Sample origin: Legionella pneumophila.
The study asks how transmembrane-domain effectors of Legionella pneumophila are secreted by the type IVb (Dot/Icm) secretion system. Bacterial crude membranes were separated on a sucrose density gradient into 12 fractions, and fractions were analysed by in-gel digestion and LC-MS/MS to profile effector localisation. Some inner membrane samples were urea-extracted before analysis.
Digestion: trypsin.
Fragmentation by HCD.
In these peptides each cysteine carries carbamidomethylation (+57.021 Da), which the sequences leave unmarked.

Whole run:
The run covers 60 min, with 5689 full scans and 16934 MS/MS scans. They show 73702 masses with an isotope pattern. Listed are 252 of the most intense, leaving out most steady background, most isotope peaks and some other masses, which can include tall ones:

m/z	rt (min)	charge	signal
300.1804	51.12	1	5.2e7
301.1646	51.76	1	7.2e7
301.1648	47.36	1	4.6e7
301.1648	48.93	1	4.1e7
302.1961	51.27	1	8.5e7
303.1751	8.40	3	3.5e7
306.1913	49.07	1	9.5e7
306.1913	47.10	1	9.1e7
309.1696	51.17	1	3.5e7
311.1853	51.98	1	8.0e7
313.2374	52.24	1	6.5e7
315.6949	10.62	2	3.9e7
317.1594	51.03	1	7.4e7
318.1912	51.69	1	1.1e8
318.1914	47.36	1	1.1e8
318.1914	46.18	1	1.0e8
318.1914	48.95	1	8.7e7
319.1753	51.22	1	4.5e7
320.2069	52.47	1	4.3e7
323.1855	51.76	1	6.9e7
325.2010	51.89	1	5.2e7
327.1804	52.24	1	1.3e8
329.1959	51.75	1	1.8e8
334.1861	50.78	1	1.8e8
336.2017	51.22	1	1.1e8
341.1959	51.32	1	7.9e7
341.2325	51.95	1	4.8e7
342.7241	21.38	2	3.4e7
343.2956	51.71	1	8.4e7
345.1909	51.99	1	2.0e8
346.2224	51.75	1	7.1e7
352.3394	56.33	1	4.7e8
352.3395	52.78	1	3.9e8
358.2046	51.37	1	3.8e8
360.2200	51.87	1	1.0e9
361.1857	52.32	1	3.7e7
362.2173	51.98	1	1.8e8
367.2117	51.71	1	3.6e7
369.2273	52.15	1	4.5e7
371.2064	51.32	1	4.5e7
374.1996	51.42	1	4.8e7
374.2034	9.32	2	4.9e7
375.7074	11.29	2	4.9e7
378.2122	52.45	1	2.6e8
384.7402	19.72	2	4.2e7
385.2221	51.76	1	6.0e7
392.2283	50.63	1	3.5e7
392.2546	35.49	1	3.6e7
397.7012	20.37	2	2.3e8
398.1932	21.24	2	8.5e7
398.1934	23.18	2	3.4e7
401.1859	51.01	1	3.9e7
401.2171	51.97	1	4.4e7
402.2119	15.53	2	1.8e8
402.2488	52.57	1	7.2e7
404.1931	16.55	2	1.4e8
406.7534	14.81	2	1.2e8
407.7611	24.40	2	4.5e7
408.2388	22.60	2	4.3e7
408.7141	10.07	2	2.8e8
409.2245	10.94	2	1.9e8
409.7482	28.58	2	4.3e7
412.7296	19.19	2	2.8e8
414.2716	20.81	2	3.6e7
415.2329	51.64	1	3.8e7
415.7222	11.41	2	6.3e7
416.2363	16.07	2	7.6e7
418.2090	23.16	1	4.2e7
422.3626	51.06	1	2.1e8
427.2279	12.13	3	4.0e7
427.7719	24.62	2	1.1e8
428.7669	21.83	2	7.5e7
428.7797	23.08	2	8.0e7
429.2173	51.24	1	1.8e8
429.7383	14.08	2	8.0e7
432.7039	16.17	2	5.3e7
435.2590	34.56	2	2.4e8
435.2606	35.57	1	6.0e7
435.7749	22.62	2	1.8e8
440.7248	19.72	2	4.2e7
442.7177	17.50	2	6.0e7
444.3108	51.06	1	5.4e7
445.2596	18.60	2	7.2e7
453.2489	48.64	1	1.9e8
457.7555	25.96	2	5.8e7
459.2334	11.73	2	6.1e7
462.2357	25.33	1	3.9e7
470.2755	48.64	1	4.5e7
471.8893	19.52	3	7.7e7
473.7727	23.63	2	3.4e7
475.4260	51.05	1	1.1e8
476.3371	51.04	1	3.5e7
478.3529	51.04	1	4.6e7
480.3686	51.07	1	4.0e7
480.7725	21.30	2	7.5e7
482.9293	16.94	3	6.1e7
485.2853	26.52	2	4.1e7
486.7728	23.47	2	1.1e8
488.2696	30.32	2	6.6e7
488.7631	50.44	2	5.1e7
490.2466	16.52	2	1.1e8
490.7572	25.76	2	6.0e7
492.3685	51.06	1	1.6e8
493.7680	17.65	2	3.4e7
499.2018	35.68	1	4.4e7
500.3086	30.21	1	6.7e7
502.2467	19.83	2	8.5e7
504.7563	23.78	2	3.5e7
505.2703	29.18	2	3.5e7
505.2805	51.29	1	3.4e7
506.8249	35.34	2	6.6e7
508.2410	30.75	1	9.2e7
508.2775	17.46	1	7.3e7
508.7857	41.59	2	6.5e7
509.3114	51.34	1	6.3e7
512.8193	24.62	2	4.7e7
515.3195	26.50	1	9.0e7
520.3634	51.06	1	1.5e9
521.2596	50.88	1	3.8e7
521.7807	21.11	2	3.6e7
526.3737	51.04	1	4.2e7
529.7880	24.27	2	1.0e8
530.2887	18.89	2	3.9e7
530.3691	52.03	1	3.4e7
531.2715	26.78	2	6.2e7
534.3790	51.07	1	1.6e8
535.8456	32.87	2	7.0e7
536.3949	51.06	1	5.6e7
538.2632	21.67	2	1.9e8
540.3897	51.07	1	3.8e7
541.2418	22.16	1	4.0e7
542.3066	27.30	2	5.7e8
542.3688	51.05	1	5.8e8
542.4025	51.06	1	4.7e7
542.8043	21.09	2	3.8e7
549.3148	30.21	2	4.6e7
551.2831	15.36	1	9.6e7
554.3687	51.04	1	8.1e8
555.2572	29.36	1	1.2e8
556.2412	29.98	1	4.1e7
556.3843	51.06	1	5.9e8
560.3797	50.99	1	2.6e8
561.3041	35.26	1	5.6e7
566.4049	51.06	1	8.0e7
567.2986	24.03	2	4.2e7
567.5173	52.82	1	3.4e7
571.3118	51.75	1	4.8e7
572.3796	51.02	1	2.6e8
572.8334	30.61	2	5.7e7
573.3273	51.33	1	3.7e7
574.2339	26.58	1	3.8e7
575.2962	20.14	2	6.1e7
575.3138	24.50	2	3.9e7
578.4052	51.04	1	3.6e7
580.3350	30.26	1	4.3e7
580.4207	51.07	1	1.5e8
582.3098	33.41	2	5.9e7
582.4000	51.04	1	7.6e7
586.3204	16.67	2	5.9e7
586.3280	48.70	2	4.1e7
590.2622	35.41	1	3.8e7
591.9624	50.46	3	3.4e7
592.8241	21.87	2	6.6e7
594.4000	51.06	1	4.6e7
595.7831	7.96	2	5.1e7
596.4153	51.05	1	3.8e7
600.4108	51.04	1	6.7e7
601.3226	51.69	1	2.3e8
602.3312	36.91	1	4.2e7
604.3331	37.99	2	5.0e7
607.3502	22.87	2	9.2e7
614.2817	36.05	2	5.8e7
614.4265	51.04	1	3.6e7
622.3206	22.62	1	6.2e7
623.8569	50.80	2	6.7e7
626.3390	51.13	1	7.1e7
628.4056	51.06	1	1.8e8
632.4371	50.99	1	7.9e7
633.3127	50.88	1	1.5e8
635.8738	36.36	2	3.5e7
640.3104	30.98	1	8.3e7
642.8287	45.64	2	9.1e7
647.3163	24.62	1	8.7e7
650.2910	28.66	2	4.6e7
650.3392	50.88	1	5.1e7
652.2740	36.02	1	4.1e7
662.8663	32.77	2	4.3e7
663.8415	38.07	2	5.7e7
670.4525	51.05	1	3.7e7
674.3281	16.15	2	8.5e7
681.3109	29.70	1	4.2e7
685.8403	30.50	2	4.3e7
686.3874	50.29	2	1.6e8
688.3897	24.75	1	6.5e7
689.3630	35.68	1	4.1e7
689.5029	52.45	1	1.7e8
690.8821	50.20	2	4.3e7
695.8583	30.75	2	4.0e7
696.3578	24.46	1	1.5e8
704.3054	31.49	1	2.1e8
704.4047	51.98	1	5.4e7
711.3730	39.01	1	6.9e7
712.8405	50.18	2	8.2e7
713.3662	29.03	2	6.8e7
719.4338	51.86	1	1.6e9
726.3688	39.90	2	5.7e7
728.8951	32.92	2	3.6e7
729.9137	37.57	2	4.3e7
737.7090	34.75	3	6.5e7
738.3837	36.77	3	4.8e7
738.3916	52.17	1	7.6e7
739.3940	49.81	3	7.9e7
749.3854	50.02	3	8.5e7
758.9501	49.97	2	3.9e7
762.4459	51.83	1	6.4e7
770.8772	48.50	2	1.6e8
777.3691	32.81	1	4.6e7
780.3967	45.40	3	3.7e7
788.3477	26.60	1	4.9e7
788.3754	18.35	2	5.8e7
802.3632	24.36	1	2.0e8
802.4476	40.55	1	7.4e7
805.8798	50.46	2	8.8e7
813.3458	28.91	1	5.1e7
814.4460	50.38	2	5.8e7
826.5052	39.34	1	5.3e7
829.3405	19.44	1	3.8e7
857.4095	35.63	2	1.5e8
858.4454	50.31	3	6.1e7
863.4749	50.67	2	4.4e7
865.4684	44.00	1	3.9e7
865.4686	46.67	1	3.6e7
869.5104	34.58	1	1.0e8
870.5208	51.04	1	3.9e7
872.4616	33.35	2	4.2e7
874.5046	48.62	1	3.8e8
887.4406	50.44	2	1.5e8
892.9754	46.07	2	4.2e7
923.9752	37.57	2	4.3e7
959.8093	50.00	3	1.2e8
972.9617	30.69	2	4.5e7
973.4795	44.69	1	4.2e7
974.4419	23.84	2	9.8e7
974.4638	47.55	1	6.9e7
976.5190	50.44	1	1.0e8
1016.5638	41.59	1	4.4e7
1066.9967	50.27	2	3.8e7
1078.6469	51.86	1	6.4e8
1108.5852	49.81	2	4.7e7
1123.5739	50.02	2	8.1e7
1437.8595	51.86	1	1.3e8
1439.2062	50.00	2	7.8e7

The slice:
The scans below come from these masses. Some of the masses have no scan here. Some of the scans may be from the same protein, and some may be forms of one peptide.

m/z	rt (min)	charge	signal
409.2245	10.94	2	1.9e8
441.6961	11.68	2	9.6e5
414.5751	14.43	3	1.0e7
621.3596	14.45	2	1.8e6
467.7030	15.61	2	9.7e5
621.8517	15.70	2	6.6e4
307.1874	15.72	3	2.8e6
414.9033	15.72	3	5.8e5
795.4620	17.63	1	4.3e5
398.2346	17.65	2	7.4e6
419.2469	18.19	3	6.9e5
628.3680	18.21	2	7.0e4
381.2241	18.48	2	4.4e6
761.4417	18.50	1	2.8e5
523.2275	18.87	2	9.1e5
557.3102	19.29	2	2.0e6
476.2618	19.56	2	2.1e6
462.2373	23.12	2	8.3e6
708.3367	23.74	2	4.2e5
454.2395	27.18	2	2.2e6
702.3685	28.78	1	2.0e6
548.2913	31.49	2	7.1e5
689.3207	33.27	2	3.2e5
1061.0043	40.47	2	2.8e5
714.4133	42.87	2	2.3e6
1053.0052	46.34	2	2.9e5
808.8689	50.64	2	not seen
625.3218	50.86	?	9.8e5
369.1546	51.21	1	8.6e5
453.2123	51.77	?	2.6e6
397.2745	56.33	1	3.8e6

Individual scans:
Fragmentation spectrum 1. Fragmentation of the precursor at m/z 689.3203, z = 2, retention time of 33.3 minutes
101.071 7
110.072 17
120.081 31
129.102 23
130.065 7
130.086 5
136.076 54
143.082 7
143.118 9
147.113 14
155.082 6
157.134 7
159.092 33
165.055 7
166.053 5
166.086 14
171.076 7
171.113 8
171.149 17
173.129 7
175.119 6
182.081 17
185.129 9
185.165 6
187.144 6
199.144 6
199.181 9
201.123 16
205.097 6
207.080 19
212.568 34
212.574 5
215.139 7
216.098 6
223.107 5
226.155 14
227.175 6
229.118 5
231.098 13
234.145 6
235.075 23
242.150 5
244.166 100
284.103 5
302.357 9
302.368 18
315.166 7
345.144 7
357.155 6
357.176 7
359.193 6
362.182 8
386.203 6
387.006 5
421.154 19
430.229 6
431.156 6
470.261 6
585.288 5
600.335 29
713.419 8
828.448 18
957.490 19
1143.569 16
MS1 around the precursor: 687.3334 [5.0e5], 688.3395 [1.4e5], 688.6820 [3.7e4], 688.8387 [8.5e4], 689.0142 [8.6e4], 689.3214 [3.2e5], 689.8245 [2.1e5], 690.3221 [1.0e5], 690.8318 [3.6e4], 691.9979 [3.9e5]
Ions assigned:
147.113: y1
244.166: y2
359.193: y3
430.229: y4
600.335: y6
713.419: y7
828.448: y8
957.490: y9
1143.569: y10
235.075: b2
421.154: b3
129.102: y1-H2O
130.086: y1-NH3
226.155: y2-H2O
171.076: b2-CH4SO
357.155: b3-CH4SO
207.080: a2
242.150: internal-GLA
357.176: internal-GLAD
431.156: internal-WED
159.092: Imm-W
Best match: M(ox)SWEDIGLADPK
Confidence: 99%
Close rivals: none in contention
From: Replication-associated recombination protein A (JBJ86_14865, A0A129K2L5)

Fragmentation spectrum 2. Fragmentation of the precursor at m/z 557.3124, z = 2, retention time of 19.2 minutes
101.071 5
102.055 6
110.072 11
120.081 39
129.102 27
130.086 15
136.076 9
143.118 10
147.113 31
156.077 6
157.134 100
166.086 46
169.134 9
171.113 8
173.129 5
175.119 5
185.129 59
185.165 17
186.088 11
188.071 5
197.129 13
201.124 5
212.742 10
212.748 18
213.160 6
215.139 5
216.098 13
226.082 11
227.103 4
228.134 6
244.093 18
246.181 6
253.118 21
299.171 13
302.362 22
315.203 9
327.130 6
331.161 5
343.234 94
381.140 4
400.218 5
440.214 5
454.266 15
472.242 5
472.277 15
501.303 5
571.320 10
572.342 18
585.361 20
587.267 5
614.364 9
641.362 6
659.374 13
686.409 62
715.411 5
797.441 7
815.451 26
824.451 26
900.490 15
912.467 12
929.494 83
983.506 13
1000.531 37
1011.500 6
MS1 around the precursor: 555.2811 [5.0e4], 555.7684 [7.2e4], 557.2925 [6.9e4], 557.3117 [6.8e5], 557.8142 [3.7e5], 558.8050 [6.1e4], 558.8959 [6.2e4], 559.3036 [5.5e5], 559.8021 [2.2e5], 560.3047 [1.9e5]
Ions assigned:
147.113: y1
246.181: y2
343.234: y3
472.277: y4
585.361: y5
686.409: y6
815.451: y7
929.494: y8
1000.531: y9
185.129: b2
299.171: b3
129.102: y1-H2O
130.086: y1-NH3
454.266: y4-H2O
797.441: y7-H2O
912.467: y8-NH3
983.506: y9-NH3
157.134: a2
169.134: internal-PV-CO
186.088: internal-AN
197.129: internal-PV
215.139: internal-TL
216.098: internal-NE-CO
226.082: internal-NE-H2O
227.103: internal-EP
244.093: internal-NE
102.055: Imm-E
Best match: LANETLEPVK
Confidence: 99%
Close rivals: none in contention
From: Tetratricopeptide repeat domain 8 (lpg0765, Q5ZXG6)

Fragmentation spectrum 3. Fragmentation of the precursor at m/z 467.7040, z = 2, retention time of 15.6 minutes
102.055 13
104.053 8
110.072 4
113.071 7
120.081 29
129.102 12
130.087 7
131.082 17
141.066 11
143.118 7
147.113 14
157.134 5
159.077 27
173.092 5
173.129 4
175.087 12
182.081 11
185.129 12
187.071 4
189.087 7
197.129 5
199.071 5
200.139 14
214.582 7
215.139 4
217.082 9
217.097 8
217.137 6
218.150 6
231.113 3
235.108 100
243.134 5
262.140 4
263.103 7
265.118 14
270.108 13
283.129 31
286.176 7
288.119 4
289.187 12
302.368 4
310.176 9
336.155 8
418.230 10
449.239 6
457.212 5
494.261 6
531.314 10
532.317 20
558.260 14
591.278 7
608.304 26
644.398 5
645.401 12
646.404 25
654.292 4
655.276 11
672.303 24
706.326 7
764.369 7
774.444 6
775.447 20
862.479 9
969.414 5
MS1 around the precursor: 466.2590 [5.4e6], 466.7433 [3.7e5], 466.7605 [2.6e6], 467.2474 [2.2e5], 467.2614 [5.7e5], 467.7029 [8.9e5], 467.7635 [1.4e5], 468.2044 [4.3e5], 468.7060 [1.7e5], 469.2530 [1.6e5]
Ions assigned:
147.113: y1
310.176: y2
457.212: y3
558.260: y4
672.303: y5
263.103: b2
129.102: y1-H2O
130.087: y1-NH3
494.261: y4-CH4SO
608.304: y5-CH4SO
654.292: y5-H2O
655.276: y5-NH3
235.108: a2
104.053: Imm-M
120.081: Imm-F
Best match: DFNTM(ox)YK
Confidence: 90%
Close rivals: none in contention
From: Tetratricopeptide repeat domain 8 (lpg0765, Q5ZXG6)
Further peaks fit a co-eluting peptide: ASEIIEAAK (2+), giving b2 159.077, y2 218.150, b3 288.119, y3 289.187, y4 418.230, y5 531.314, y6 644.398

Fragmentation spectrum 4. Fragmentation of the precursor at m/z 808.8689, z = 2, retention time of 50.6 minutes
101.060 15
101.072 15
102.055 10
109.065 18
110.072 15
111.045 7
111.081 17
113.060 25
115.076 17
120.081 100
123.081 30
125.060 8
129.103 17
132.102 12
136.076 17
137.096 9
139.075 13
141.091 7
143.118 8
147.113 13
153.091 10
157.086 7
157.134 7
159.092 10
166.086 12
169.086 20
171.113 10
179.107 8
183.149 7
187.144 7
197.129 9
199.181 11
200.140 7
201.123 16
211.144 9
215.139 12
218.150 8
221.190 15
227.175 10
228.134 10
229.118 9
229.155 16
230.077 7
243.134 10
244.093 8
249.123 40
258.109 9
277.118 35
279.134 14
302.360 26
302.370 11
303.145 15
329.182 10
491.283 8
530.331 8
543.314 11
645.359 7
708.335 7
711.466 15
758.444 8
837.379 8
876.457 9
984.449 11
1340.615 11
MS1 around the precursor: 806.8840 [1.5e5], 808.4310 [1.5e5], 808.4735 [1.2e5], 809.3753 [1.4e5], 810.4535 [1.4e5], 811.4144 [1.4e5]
Ions assigned:
166.086: y1
303.145: y2
708.335: y5
837.379: y6
984.449: y7
1340.615: y11
277.118: b2
249.123: a2
244.093: internal-AGD
258.109: internal-EAG
102.055: Imm-E
110.072: Imm-H
120.081: Imm-F
136.076: Imm-Y
Best match: FEAGDIFEYLEHF
Confidence: 90%
Close rivals: none in contention
From: Tetratricopeptide repeat domain 8 (lpg0765, Q5ZXG6)

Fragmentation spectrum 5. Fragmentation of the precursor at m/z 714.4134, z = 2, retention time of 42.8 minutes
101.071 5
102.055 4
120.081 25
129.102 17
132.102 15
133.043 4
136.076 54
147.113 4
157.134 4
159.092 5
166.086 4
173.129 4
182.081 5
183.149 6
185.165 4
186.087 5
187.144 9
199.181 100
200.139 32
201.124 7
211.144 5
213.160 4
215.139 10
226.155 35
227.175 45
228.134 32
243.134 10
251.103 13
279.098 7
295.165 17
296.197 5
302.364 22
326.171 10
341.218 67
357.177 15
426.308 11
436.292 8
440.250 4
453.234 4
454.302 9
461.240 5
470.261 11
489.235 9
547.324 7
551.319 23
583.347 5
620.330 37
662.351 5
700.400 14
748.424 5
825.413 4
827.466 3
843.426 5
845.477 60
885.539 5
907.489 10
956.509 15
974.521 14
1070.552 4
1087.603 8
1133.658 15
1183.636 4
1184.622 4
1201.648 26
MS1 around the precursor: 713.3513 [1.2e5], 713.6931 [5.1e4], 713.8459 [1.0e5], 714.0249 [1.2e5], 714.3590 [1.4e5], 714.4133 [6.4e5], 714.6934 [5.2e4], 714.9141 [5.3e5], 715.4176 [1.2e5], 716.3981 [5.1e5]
Ions assigned:
132.102: y1
295.165: y2
620.330: y5
748.424: y6
845.477: y7
974.521: y8
1087.603: y9
1201.648: y10
227.175: b2
341.218: b3
454.302: b4
583.347: b5
1133.658: b10
827.466: y7-H2O
956.509: y8-H2O
1183.636: y10-H2O
1184.622: y10-NH3
436.292: b4-H2O
199.181: a2
426.308: a4
183.149: internal-PI-CO
200.139: internal-IN-CO
211.144: internal-PI
215.139: internal-IE-CO
226.155: internal-PK
228.134: internal-IN
243.134: internal-IE
251.103: internal-DY-CO
279.098: internal-DY
326.171: internal-PID
357.177: internal-NIE
470.261: internal-INIE
489.235: internal-PIDY
551.319: internal-PKPID
102.055: Imm-E
136.076: Imm-Y
Best match: IINIEPKPIDYL
Confidence: 99%
Close rivals: none in contention
From: Tetratricopeptide repeat domain 8 (lpg0765, Q5ZXG6)

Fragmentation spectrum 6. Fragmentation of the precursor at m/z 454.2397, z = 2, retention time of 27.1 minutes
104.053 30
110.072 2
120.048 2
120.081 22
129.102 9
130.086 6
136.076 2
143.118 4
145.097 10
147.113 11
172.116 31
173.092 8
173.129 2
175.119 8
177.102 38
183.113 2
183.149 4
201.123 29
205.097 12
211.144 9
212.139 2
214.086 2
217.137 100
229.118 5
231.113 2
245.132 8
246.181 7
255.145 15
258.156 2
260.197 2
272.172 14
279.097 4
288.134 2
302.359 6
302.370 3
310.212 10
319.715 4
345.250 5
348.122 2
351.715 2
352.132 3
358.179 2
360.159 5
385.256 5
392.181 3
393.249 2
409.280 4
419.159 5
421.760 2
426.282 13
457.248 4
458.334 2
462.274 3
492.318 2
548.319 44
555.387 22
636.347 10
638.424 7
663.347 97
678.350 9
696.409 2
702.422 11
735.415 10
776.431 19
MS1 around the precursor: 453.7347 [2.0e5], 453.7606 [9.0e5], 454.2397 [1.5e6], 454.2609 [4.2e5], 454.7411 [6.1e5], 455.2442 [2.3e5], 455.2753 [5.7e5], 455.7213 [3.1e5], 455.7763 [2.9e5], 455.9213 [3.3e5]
Ions assigned:
175.119: y1
272.172: y2
385.256: y3
548.319: y4
663.347: y5
776.431: y6
245.132: b2
360.159: b3
255.145: y2-NH3
217.137: a2
183.149: internal-IP-CO
201.123: internal-ID-CO
211.144: internal-IP
229.118: internal-ID
279.097: internal-DY
392.181: internal-IDY
104.053: Imm-M
136.076: Imm-Y
Best match: MIDYIPR
Confidence: 99%
Close rivals: none in contention
From: Tetratricopeptide repeat domain 8 (lpg0765, Q5ZXG6)

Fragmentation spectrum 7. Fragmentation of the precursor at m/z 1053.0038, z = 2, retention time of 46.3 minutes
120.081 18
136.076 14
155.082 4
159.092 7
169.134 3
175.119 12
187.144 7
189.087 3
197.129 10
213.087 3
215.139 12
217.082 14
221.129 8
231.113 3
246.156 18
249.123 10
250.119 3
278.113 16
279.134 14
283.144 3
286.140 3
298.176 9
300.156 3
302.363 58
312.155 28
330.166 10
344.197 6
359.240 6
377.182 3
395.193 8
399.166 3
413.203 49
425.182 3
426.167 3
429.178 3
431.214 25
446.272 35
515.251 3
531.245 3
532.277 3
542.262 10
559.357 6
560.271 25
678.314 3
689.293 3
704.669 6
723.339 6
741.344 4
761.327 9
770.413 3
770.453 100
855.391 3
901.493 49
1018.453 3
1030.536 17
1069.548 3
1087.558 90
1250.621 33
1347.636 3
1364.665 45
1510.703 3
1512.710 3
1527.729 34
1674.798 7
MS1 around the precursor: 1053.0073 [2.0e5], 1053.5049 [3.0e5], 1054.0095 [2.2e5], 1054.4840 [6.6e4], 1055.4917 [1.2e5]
Ions assigned:
175.119: y1
246.156: y2
359.240: y3
446.272: y4
559.357: y5
770.453: y7
901.493: y8
1030.536: y9
1087.558: y10
1250.621: y11
1364.665: y12
1527.729: y13
1674.798: y14
217.082: b2
330.166: b3
431.214: b4
741.344: b6
855.391: b7
1018.453: b8
1069.548: y10-H2O
1347.636: y12-NH3
1510.703: y13-NH3
312.155: b3-H2O
413.203: b4-H2O
560.271: b5-H2O
723.339: b6-H2O
189.087: a2
187.144: internal-TL-CO
197.129: internal-TL-H2O
215.139: internal-TL
221.129: internal-TF-CO
231.113: internal-TF-H2O
249.123: internal-TF
250.119: internal-YN-CO
278.113: internal-YN
425.182: internal-FYN
120.081: Imm-F
136.076: Imm-Y
Best match: DTLTFYNYGEMPNISIAR
Confidence: 99%
Close rivals: none in contention
From: Tetratricopeptide repeat domain 8 (lpg0765, Q5ZXG6)

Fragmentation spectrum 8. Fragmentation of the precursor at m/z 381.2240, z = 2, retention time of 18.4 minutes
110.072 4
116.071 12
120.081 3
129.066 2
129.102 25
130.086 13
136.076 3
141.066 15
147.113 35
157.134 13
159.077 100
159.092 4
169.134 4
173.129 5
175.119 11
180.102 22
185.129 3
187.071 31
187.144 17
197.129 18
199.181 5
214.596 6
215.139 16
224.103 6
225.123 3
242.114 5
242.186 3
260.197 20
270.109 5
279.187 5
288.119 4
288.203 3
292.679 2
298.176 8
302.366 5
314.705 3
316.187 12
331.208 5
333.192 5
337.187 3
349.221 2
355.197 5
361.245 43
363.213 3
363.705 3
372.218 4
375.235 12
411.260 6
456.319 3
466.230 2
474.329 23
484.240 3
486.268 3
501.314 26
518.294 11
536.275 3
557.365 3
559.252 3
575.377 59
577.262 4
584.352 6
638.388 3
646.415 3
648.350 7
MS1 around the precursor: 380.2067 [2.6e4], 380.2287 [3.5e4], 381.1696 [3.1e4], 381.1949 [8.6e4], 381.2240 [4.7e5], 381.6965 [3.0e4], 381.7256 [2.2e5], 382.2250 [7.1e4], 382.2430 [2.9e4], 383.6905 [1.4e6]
Ions assigned:
147.113: y1
260.197: y2
361.245: y3
474.329: y4
575.377: y5
646.415: y6
187.071: b2
288.119: b3
129.102: y1-H2O
130.086: y1-NH3
242.186: y2-H2O
456.319: y4-H2O
557.365: y5-H2O
279.187: y5-H2O²⁺
314.705: y6-H2O²⁺
270.109: b3-H2O
484.240: b5-H2O
159.077: a2
372.218: precursor-H2O²⁺
187.144: internal-TI-CO
197.129: internal-TI-H2O
215.139: internal-TI
298.176: internal-TIT-H2O
316.187: internal-TIT
Best match: DATITLK
Confidence: 99%
Close rivals: none in contention
From: Tetratricopeptide repeat domain 8 (lpg0765, Q5ZXG6)

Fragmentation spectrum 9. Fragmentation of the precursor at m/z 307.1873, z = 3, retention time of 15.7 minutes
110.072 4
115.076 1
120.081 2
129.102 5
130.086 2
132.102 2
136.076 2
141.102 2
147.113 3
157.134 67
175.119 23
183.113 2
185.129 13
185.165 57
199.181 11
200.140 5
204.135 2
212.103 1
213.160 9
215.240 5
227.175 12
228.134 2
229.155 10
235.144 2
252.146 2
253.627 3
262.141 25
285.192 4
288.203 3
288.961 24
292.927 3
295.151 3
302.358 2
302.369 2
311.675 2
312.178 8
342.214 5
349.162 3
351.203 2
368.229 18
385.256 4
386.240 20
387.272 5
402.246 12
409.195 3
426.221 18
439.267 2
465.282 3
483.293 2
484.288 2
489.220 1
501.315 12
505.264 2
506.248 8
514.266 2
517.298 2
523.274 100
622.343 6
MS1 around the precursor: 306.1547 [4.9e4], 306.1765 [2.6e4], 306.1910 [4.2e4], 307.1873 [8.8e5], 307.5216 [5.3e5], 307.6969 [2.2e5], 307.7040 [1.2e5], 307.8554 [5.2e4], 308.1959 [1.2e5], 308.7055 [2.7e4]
Ions assigned:
175.119: y1
312.178: y2
426.221: y3
523.274: y4
262.141: y4²⁺
622.343: y5
311.675: y5²⁺
185.129: b2
295.151: y2-NH3
409.195: y3-NH3
505.264: y4-H2O
506.248: y4-NH3
253.627: y4-NH3²⁺
157.134: a2
185.165: internal-LV-CO
199.181: internal-LL-CO
212.103: internal-PN
213.160: internal-LV
227.175: internal-LL
349.162: internal-PNH
110.072: Imm-H
Best match: ALLVPNHR
Confidence: 99%
Close rivals: none in contention
From: Tetratricopeptide repeat domain 8 (lpg0765, Q5ZXG6)

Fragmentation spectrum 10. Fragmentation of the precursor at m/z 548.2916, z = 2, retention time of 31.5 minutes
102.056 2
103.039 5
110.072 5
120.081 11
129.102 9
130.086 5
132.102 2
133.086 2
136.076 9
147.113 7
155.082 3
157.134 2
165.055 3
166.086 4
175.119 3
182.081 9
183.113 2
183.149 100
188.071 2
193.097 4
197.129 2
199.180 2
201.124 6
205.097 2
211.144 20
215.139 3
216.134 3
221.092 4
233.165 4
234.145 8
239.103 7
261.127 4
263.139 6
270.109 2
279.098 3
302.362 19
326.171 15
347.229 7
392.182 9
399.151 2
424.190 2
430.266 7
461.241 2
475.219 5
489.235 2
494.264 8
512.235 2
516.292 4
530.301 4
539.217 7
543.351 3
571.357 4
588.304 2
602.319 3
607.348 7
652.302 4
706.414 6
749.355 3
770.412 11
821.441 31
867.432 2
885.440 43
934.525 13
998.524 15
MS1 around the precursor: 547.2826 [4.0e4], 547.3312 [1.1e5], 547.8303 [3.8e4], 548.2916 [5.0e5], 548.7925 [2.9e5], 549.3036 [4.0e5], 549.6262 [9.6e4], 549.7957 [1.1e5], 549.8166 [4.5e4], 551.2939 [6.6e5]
Ions assigned:
147.113: y1
234.145: y2
347.229: y3
494.264: y4
607.348: y5
770.412: y6
885.440: y7
998.524: y8
211.144: b2
326.171: b3
489.235: b4
602.319: b5
749.355: b6
129.102: y1-H2O
130.086: y1-NH3
216.134: y2-H2O
430.266: y4-CH4SO
543.351: y5-CH4SO
706.414: y6-CH4SO
821.441: y7-CH4SO
867.432: y7-H2O
934.525: y8-CH4SO
183.149: a2
461.241: a4
516.292: precursor-CH4SO²⁺
183.113: internal-LS-H2O
201.124: internal-LS
261.127: internal-LM(ox)
279.098: internal-DY
392.182: internal-IDY
424.190: internal-YLM(ox)
539.217: internal-DYLM(ox)
136.076: Imm-Y
Best match: PIDYLM(ox)LSK
Confidence: 99%
Close rivals: none in contention
From: Tetratricopeptide repeat domain 8 (lpg0765, Q5ZXG6)

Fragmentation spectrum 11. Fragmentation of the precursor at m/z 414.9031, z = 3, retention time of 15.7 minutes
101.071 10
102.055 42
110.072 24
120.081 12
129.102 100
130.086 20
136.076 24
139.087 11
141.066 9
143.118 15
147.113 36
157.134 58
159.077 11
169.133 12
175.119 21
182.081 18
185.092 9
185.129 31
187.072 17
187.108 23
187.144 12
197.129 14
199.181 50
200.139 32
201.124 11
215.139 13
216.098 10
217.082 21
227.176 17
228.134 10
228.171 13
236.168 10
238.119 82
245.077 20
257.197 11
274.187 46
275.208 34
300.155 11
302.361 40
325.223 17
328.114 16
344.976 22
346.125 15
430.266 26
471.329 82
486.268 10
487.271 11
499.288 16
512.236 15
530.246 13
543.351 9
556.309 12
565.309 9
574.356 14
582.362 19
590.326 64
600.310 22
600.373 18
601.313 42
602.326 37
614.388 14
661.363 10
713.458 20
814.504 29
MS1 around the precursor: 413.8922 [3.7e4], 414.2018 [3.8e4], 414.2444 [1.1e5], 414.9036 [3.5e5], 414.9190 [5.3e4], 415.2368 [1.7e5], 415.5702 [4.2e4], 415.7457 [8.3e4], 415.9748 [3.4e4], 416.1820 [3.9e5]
Ions assigned:
147.113: y1
275.208: y2
471.329: y4
236.168: y4²⁺
600.373: y5
713.458: y6
814.504: y7
565.309: y10²⁺
185.129: b2
300.155: b3
530.246: b5
129.102: y1-H2O
130.086: y1-NH3
257.197: y2-H2O
582.362: y5-H2O
556.309: y10-H2O²⁺
512.236: b5-H2O
157.134: a2
325.223: internal-PVK
328.114: internal-N(deam)ET-H2O
346.125: internal-N(deam)ET
102.055: Imm-E
Best match: LAN(deam)ETLEPVKK
Confidence: 99%
Close rivals: none in contention
From: Tetratricopeptide repeat domain 8 (lpg0765, Q5ZXG6)

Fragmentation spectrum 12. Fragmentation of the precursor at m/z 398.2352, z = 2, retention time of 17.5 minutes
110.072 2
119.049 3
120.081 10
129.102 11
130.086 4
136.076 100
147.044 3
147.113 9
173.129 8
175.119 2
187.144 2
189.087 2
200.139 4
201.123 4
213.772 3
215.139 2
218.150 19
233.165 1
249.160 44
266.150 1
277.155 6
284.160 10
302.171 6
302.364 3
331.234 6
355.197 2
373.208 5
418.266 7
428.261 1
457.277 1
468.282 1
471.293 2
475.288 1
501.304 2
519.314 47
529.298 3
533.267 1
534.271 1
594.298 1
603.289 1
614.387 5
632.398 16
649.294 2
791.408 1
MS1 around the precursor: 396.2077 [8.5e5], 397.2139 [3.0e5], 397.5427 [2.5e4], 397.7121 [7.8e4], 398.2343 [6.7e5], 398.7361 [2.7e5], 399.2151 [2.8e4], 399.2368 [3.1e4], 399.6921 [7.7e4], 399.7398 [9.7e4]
Ions assigned:
147.113: y1
218.150: y2
331.234: y3
418.266: y4
519.314: y5
632.398: y6
277.155: b2
129.102: y1-H2O
130.086: y1-NH3
200.139: y2-H2O
201.123: y2-NH3
501.304: y5-H2O
614.387: y6-H2O
249.160: a2
187.144: internal-LT-CO
189.087: internal-TS
215.139: internal-LT
284.160: internal-LTS-H2O
302.171: internal-LTS
373.208: internal-TSIA
136.076: Imm-Y
Best match: YLTSIAK
Confidence: 99%
Close rivals: none in contention
From: Tetratricopeptide repeat domain 8 (lpg0765, Q5ZXG6)

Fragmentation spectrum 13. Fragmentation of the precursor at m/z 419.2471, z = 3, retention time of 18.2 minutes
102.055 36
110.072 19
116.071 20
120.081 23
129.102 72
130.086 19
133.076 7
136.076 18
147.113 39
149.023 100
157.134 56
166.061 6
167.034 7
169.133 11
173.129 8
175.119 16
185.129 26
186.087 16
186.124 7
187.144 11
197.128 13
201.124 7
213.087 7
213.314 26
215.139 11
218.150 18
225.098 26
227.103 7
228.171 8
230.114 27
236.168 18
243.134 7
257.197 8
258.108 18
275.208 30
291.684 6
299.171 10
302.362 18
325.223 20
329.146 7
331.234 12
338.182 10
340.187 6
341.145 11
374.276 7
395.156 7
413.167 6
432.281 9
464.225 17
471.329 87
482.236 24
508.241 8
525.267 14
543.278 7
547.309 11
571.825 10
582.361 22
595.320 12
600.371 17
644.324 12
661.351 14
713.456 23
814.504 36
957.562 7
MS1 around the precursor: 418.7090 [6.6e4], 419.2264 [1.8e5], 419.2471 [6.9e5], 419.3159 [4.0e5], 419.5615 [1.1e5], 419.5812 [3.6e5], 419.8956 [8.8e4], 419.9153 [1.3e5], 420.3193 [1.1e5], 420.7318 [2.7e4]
Relative to scan 11, the neutral mass is about 13.03 Da heavier. Shared peaks include scan 11's b2, y1, y2, y4, y4²⁺, y5, y6 and y7. Moved by the same mass, divided by the ion's charge: scan 11's b5 to 543.278, y10²⁺ to 571.825.
Ions assigned:
147.113: y1
275.208: y2
374.276: y3
471.329: y4
236.168: y4²⁺
600.371: y5
713.456: y6
814.504: y7
957.562: y8
571.825: y10²⁺
185.129: b2
299.171: b3
543.278: b5
129.102: y1-H2O
130.086: y1-NH3
257.197: y2-H2O
582.361: y5-H2O
291.684: y5-H2O²⁺
525.267: b5-H2O
157.134: a2
325.223: internal-PVK
329.146: internal-ANE(me)
340.187: internal-LEP
102.055: Imm-E
Best match: LANE(me)TLEPVKK
Confidence: 90%
Close rivals: none in contention
From: Tetratricopeptide repeat domain 8 (lpg0765, Q5ZXG6)

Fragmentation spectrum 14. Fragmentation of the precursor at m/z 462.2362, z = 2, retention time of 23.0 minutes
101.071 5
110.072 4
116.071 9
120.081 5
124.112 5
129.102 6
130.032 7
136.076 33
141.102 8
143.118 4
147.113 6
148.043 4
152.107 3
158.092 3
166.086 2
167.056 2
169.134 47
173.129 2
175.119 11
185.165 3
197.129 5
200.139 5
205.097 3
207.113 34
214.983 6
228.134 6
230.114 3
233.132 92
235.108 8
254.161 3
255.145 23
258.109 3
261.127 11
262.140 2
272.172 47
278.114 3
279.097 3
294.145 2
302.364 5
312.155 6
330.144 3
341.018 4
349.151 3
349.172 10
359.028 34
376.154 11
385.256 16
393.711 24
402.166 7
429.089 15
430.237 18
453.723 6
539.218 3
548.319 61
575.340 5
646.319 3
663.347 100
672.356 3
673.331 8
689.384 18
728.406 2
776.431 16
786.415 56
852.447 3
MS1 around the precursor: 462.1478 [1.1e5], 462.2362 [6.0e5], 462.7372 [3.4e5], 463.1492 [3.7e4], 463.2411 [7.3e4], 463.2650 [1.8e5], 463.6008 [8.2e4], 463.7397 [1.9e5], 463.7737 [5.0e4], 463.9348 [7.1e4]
Relative to scan 6, the neutral mass is about 15.99 Da heavier. The peaks in common include scan 6's y1, y2, y3, y4, y5 and y6. Shifted by that mass: that scan's b2 to 261.127, b3 to 376.154.
Ions assigned:
175.119: y1
272.172: y2
385.256: y3
548.319: y4
663.347: y5
776.431: y6
261.127: b2
376.154: b3
539.218: b4
158.092: y1-NH3
254.161: y2-H2O
255.145: y2-NH3
646.319: y5-NH3
197.129: b2-CH4SO
312.155: b3-CH4SO
233.132: a2
430.237: precursor-CH4SO²⁺
453.723: precursor-NH3²⁺
279.097: internal-DY
136.076: Imm-Y
Best match: M(ox)IDYIPR
Confidence: 99%
Close rivals: none in contention
From: Tetratricopeptide repeat domain 8 (lpg0765, Q5ZXG6)

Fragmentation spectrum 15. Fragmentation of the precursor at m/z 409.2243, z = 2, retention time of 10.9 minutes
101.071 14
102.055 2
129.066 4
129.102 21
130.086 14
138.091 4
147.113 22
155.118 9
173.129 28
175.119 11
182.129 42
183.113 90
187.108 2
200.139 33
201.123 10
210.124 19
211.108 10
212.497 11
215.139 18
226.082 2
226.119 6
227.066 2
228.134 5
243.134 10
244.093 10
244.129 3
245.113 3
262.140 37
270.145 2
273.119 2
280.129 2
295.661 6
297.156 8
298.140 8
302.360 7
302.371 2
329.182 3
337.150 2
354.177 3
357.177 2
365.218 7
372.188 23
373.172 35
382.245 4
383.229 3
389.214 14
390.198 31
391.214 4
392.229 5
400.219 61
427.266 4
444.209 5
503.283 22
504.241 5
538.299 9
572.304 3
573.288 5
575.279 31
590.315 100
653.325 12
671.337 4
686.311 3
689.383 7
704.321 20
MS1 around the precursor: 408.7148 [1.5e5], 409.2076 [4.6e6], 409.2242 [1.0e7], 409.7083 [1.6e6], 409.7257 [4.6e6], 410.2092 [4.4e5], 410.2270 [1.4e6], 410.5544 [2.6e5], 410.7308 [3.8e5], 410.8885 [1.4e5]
Ions assigned:
147.113: y1
689.383: y6
357.177: b3
671.337: b6
129.102: y1-H2O
130.086: y1-NH3
200.139: y2-H2O
201.123: y2-NH3
653.325: b6-H2O
101.071: a1
329.182: a3
400.219: precursor-H2O²⁺
Best match: QLDKDAK
Confidence: 35%
Close rivals: QLDKADK (15%); QDLKDAK (5%)
These differ by one swap of neighbours.
From: a variant or close relative of Replication-associated recombination protein A (JBJ86_14865, A0A129K2L5), if the peptide is right

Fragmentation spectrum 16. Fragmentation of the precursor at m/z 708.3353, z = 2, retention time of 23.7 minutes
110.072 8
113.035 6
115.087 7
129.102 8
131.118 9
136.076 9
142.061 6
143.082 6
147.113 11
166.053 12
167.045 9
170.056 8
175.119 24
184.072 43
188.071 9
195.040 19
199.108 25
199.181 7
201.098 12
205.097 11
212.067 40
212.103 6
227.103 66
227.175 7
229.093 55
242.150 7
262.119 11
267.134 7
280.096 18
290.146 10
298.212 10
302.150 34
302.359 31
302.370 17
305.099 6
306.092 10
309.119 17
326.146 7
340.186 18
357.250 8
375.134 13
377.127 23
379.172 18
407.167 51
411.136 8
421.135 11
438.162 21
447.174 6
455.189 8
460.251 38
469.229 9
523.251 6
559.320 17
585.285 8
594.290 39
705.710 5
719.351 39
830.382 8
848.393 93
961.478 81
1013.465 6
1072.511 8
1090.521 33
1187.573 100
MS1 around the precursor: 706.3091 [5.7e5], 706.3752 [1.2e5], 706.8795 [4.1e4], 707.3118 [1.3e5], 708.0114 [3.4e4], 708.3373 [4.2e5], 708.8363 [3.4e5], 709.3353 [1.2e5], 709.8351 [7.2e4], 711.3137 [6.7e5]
Ions assigned:
175.119: y1
290.146: y2
460.251: y4
559.320: y5
719.351: y6
848.393: y7
961.478: y8
1090.521: y9
1187.573: y10
594.290: y10²⁺
229.093: b2
326.146: b3
455.189: b4
830.382: y7-H2O
1072.511: y9-H2O
585.285: y10-H2O²⁺
212.067: b2-NH3
309.119: b3-NH3
438.162: b4-NH3
201.098: a2
199.108: internal-PE-CO
212.103: internal-NP
227.103: internal-PE
340.186: internal-PEI
469.229: internal-PEIQ(deam)
Best match: NNPEIQ(deam)CVGIDR
Confidence: 99%
Close rivals: none in contention
From: Tetratricopeptide repeat domain 8 (lpg0765, Q5ZXG6)

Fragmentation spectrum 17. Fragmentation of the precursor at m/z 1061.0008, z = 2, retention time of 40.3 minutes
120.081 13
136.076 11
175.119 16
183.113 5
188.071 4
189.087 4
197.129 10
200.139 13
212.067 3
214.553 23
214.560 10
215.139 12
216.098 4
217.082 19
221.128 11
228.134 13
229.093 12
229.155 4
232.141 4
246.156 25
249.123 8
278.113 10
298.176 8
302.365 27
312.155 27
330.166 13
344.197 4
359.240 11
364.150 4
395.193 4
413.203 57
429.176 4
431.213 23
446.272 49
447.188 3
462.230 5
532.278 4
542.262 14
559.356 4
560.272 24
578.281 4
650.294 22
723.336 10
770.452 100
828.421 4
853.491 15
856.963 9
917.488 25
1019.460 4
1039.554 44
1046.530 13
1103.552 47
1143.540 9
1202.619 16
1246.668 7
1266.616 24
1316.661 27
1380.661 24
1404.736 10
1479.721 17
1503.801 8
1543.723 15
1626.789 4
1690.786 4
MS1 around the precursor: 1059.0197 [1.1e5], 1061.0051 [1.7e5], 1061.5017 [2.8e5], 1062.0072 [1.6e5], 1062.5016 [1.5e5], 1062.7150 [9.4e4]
Against scan 7, this peptide measures about 15.99 Da heavier. Shared peaks include scan 7's b3, b4, y1, y2, y3, y4, y5 and y7. Shifted by that mass: scan 7's y8 to 917.488, y9 to 1046.530, y10 to 1103.552, y11 to 1266.616, y12 to 1380.661.
Ions assigned:
175.119: y1
246.156: y2
359.240: y3
446.272: y4
559.356: y5
770.452: y7
917.488: y8
1046.530: y9
1103.552: y10
1266.616: y11
1380.661: y12
1543.723: y13
1690.786: y14
217.082: b2
330.166: b3
431.213: b4
578.281: b5
853.491: y8-CH4SO
1039.554: y10-CH4SO
1202.619: y11-CH4SO
1316.661: y12-CH4SO
1479.721: y13-CH4SO
1626.789: y14-CH4SO
312.155: b3-H2O
413.203: b4-H2O
560.272: b5-H2O
723.336: b6-H2O
189.087: a2
197.129: internal-TL-H2O
200.139: internal-NI-CO
215.139: internal-TL
221.128: internal-TF-CO
228.134: internal-NI
249.123: internal-TF
278.113: internal-YN
120.081: Imm-F
136.076: Imm-Y
Best match: DTLTFYNYGEM(ox)PNISIAR
Confidence: 99%
Close rivals: none in contention
From: Tetratricopeptide repeat domain 8 (lpg0765, Q5ZXG6)

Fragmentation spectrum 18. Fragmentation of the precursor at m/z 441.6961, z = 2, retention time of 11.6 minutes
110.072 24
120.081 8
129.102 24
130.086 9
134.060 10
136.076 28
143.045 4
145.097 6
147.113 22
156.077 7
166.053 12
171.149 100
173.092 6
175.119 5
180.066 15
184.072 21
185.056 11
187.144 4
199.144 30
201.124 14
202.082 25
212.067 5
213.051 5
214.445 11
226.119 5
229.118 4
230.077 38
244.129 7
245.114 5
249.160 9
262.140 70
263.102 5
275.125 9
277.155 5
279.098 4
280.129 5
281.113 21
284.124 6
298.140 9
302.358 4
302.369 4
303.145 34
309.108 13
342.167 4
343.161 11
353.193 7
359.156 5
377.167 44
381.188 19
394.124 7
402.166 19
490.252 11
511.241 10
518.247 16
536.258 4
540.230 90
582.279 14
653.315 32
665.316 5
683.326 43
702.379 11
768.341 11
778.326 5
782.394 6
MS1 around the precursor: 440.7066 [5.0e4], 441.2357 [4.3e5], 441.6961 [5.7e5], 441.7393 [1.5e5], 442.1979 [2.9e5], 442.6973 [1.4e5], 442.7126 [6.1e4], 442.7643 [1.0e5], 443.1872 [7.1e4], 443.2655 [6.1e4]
Ions assigned:
147.113: y1
262.140: y2
377.167: y3
540.230: y4
653.315: y5
768.341: y6
230.077: b2
343.161: b3
129.102: y1-H2O
130.086: y1-NH3
244.129: y2-H2O
245.114: y2-NH3
359.156: y3-H2O
212.067: b2-H2O
213.051: b2-NH3
202.082: a2
394.124: internal-YDD
136.076: Imm-Y
Best match: NDIYDDK
Confidence: 99%
Close rivals: none in contention
From: Tetratricopeptide repeat domain 8 (lpg0765, Q5ZXG6)

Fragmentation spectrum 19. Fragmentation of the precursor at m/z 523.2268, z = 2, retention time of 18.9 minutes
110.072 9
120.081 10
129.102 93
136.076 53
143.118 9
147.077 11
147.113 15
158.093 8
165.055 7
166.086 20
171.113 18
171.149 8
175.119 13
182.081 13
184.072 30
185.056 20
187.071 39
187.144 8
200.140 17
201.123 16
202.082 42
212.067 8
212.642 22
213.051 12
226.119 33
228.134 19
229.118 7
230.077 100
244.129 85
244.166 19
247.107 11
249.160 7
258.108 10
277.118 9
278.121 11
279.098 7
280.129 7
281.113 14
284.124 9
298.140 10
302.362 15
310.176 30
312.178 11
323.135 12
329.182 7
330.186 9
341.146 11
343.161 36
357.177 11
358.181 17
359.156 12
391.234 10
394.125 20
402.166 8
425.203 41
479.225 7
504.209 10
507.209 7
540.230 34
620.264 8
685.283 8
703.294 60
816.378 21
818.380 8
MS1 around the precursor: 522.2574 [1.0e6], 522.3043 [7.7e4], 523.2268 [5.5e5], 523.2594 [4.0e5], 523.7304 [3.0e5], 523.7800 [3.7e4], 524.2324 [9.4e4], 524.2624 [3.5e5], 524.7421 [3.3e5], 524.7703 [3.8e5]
Compared with scan 18, this peptide measures about 163.06 Da heavier. The peaks in common include that scan's b2 and b3. Moved by the same mass: scan 18's y1 to 310.176 (y2 here), y2 to 425.203 (y3 here), y3 to 540.230 (y4 here), y4 to 703.294 (y5 here), y5 to 816.378 (y6 here).
Ions assigned:
182.081: y1
310.176: y2
425.203: y3
540.230: y4
703.294: y5
816.378: y6
230.077: b2
343.161: b3
685.283: y5-H2O
212.067: b2-H2O
213.051: b2-NH3
202.082: a2
359.156: internal-DDK
394.125: internal-YDD
507.209: internal-DIYD
136.076: Imm-Y
Best match: NDIYDDKY
Confidence: 99%
Close rivals: none in contention
From: Tetratricopeptide repeat domain 8 (lpg0765, Q5ZXG6)

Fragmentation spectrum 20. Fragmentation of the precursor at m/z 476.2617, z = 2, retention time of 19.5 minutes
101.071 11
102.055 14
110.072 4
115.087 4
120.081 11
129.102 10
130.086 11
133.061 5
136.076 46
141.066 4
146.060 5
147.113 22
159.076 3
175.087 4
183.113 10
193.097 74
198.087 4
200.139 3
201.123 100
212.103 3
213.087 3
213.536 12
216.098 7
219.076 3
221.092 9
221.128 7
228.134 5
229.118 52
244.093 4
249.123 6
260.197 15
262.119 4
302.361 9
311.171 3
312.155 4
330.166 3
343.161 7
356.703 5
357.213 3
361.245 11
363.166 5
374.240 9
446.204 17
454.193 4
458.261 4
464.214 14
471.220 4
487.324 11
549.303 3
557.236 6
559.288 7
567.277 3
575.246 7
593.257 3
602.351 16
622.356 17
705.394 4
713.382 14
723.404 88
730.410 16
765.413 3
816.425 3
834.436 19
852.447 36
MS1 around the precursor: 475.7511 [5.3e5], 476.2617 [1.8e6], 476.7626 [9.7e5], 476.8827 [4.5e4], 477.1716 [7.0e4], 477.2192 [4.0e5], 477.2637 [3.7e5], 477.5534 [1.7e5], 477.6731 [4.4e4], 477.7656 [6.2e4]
Ions assigned:
147.113: y1
260.197: y2
361.245: y3
622.356: y5
723.404: y6
852.447: y7
229.118: b2
330.166: b3
129.102: y1-H2O
130.086: y1-NH3
458.261: y4-NH3
705.394: y6-H2O
834.436: y7-H2O
312.155: b3-H2O
201.123: a2
198.087: internal-NT-H2O
216.098: internal-NT
221.128: internal-TF-CO
249.123: internal-TF
262.119: internal-FN
363.166: internal-TFN
464.214: internal-TFNT
102.055: Imm-E
120.081: Imm-F
Best match: VETFNTIK
Confidence: 90%
Close rivals: none in contention
From: Tetratricopeptide repeat domain 8 (lpg0765, Q5ZXG6)

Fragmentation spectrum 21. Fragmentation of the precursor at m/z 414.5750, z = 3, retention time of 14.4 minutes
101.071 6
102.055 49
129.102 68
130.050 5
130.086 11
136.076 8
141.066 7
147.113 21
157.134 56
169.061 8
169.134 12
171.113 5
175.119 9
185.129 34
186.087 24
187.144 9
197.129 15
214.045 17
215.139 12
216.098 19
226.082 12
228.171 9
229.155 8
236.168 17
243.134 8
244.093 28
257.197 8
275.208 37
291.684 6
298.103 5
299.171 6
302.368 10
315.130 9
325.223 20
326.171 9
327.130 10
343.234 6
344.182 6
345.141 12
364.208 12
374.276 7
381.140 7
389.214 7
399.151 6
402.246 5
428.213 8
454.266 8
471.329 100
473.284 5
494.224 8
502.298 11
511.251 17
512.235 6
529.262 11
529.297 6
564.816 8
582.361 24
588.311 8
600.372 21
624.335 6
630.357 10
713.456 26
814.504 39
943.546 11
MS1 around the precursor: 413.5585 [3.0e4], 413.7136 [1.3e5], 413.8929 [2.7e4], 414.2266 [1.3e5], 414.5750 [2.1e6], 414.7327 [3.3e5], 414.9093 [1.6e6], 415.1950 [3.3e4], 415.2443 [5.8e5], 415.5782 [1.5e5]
Relative to scan 11, this peptide measures about 0.98 Da lighter. Shared peaks include that scan's b2, y1, y2, y4, y4²⁺, y5, y6 and y7. Shifted by that mass, divided by the ion's charge: scan 11's b3 to 299.171, b5 to 529.262, y10²⁺ to 564.816.
Ions assigned:
147.113: y1
275.208: y2
374.276: y3
471.329: y4
236.168: y4²⁺
600.372: y5
713.456: y6
814.504: y7
943.546: y8
529.297: y9²⁺
564.816: y10²⁺
185.129: b2
299.171: b3
428.213: b4
529.262: b5
129.102: y1-H2O
130.086: y1-NH3
257.197: y2-H2O
582.361: y5-H2O
291.684: y5-H2O²⁺
511.251: b5-H2O
512.235: b5-NH3
624.335: b6-H2O
157.134: a2
169.134: internal-PV-CO
186.087: internal-AN
187.144: internal-TL-CO
197.129: internal-PV
215.139: internal-TL
216.098: internal-NE-CO
226.082: internal-NE-H2O
228.171: internal-VK
243.134: internal-LE
244.093: internal-NE
315.130: internal-ANE
325.223: internal-PVK
326.171: internal-EPV
327.130: internal-NET-H2O
344.182: internal-ETL
345.141: internal-NET
454.266: internal-EPVK
102.055: Imm-E
Best match: LANETLEPVKK
Confidence: 99%
Close rivals: none in contention
From: Tetratricopeptide repeat domain 8 (lpg0765, Q5ZXG6)

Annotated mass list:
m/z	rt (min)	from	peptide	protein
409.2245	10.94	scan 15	QLDKDAK (only a guess)	a variant or close relative of Replication-associated recombination protein A (A0A129K2L5), if the peptide is right
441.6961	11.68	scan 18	NDIYDDK	Tetratricopeptide repeat domain 8 (Q5ZXG6)
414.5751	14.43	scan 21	LANETLEPVKK	Tetratricopeptide repeat domain 8 (Q5ZXG6)
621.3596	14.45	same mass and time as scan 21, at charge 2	LANETLEPVKK	Tetratricopeptide repeat domain 8 (Q5ZXG6)
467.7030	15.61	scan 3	DFNTM(ox)YK	Tetratricopeptide repeat domain 8 (Q5ZXG6)
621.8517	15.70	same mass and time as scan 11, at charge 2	LAN(deam)ETLEPVKK	Tetratricopeptide repeat domain 8 (Q5ZXG6)
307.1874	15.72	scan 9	ALLVPNHR	Tetratricopeptide repeat domain 8 (Q5ZXG6)
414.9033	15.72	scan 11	LAN(deam)ETLEPVKK	Tetratricopeptide repeat domain 8 (Q5ZXG6)
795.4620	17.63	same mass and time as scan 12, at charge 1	YLTSIAK	Tetratricopeptide repeat domain 8 (Q5ZXG6)
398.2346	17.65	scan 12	YLTSIAK	Tetratricopeptide repeat domain 8 (Q5ZXG6)
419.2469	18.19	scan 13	LANE(me)TLEPVKK	Tetratricopeptide repeat domain 8 (Q5ZXG6)
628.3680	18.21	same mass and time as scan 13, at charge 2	LANE(me)TLEPVKK	Tetratricopeptide repeat domain 8 (Q5ZXG6)
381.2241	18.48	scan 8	DATITLK	Tetratricopeptide repeat domain 8 (Q5ZXG6)
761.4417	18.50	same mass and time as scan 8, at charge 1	DATITLK	Tetratricopeptide repeat domain 8 (Q5ZXG6)
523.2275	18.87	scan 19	NDIYDDKY	Tetratricopeptide repeat domain 8 (Q5ZXG6)
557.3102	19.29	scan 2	LANETLEPVK	Tetratricopeptide repeat domain 8 (Q5ZXG6)
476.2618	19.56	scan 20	VETFNTIK	Tetratricopeptide repeat domain 8 (Q5ZXG6)
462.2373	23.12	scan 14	M(ox)IDYIPR	Tetratricopeptide repeat domain 8 (Q5ZXG6)
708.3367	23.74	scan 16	NNPEIQ(deam)CVGIDR	Tetratricopeptide repeat domain 8 (Q5ZXG6)
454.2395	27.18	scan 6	MIDYIPR	Tetratricopeptide repeat domain 8 (Q5ZXG6)
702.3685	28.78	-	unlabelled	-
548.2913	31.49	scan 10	PIDYLM(ox)LSK	Tetratricopeptide repeat domain 8 (Q5ZXG6)
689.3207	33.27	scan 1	M(ox)SWEDIGLADPK	Replication-associated recombination protein A (A0A129K2L5)
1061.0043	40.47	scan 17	DTLTFYNYGEM(ox)PNISIAR	Tetratricopeptide repeat domain 8 (Q5ZXG6)
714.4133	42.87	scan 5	IINIEPKPIDYL	Tetratricopeptide repeat domain 8 (Q5ZXG6)
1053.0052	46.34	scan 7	DTLTFYNYGEMPNISIAR	Tetratricopeptide repeat domain 8 (Q5ZXG6)
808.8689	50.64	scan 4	FEAGDIFEYLEHF	Tetratricopeptide repeat domain 8 (Q5ZXG6)
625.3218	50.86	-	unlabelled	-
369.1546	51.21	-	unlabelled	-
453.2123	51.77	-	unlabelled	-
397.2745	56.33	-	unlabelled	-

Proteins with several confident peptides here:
- Scans 2, 3, 4, 5, 6, 7, 8, 9, 10, 11, 12, 13, 14, 16, 17, 18, 19, 20 and 21: 15 peptides of Tetratricopeptide repeat domain 8 (lpg0765, Q5ZXG6). These scans cover residues 258-273, 282-289, 317-334, 362-369, 394-414, 433-444, 463-483 and 525-542 of its 598 residues.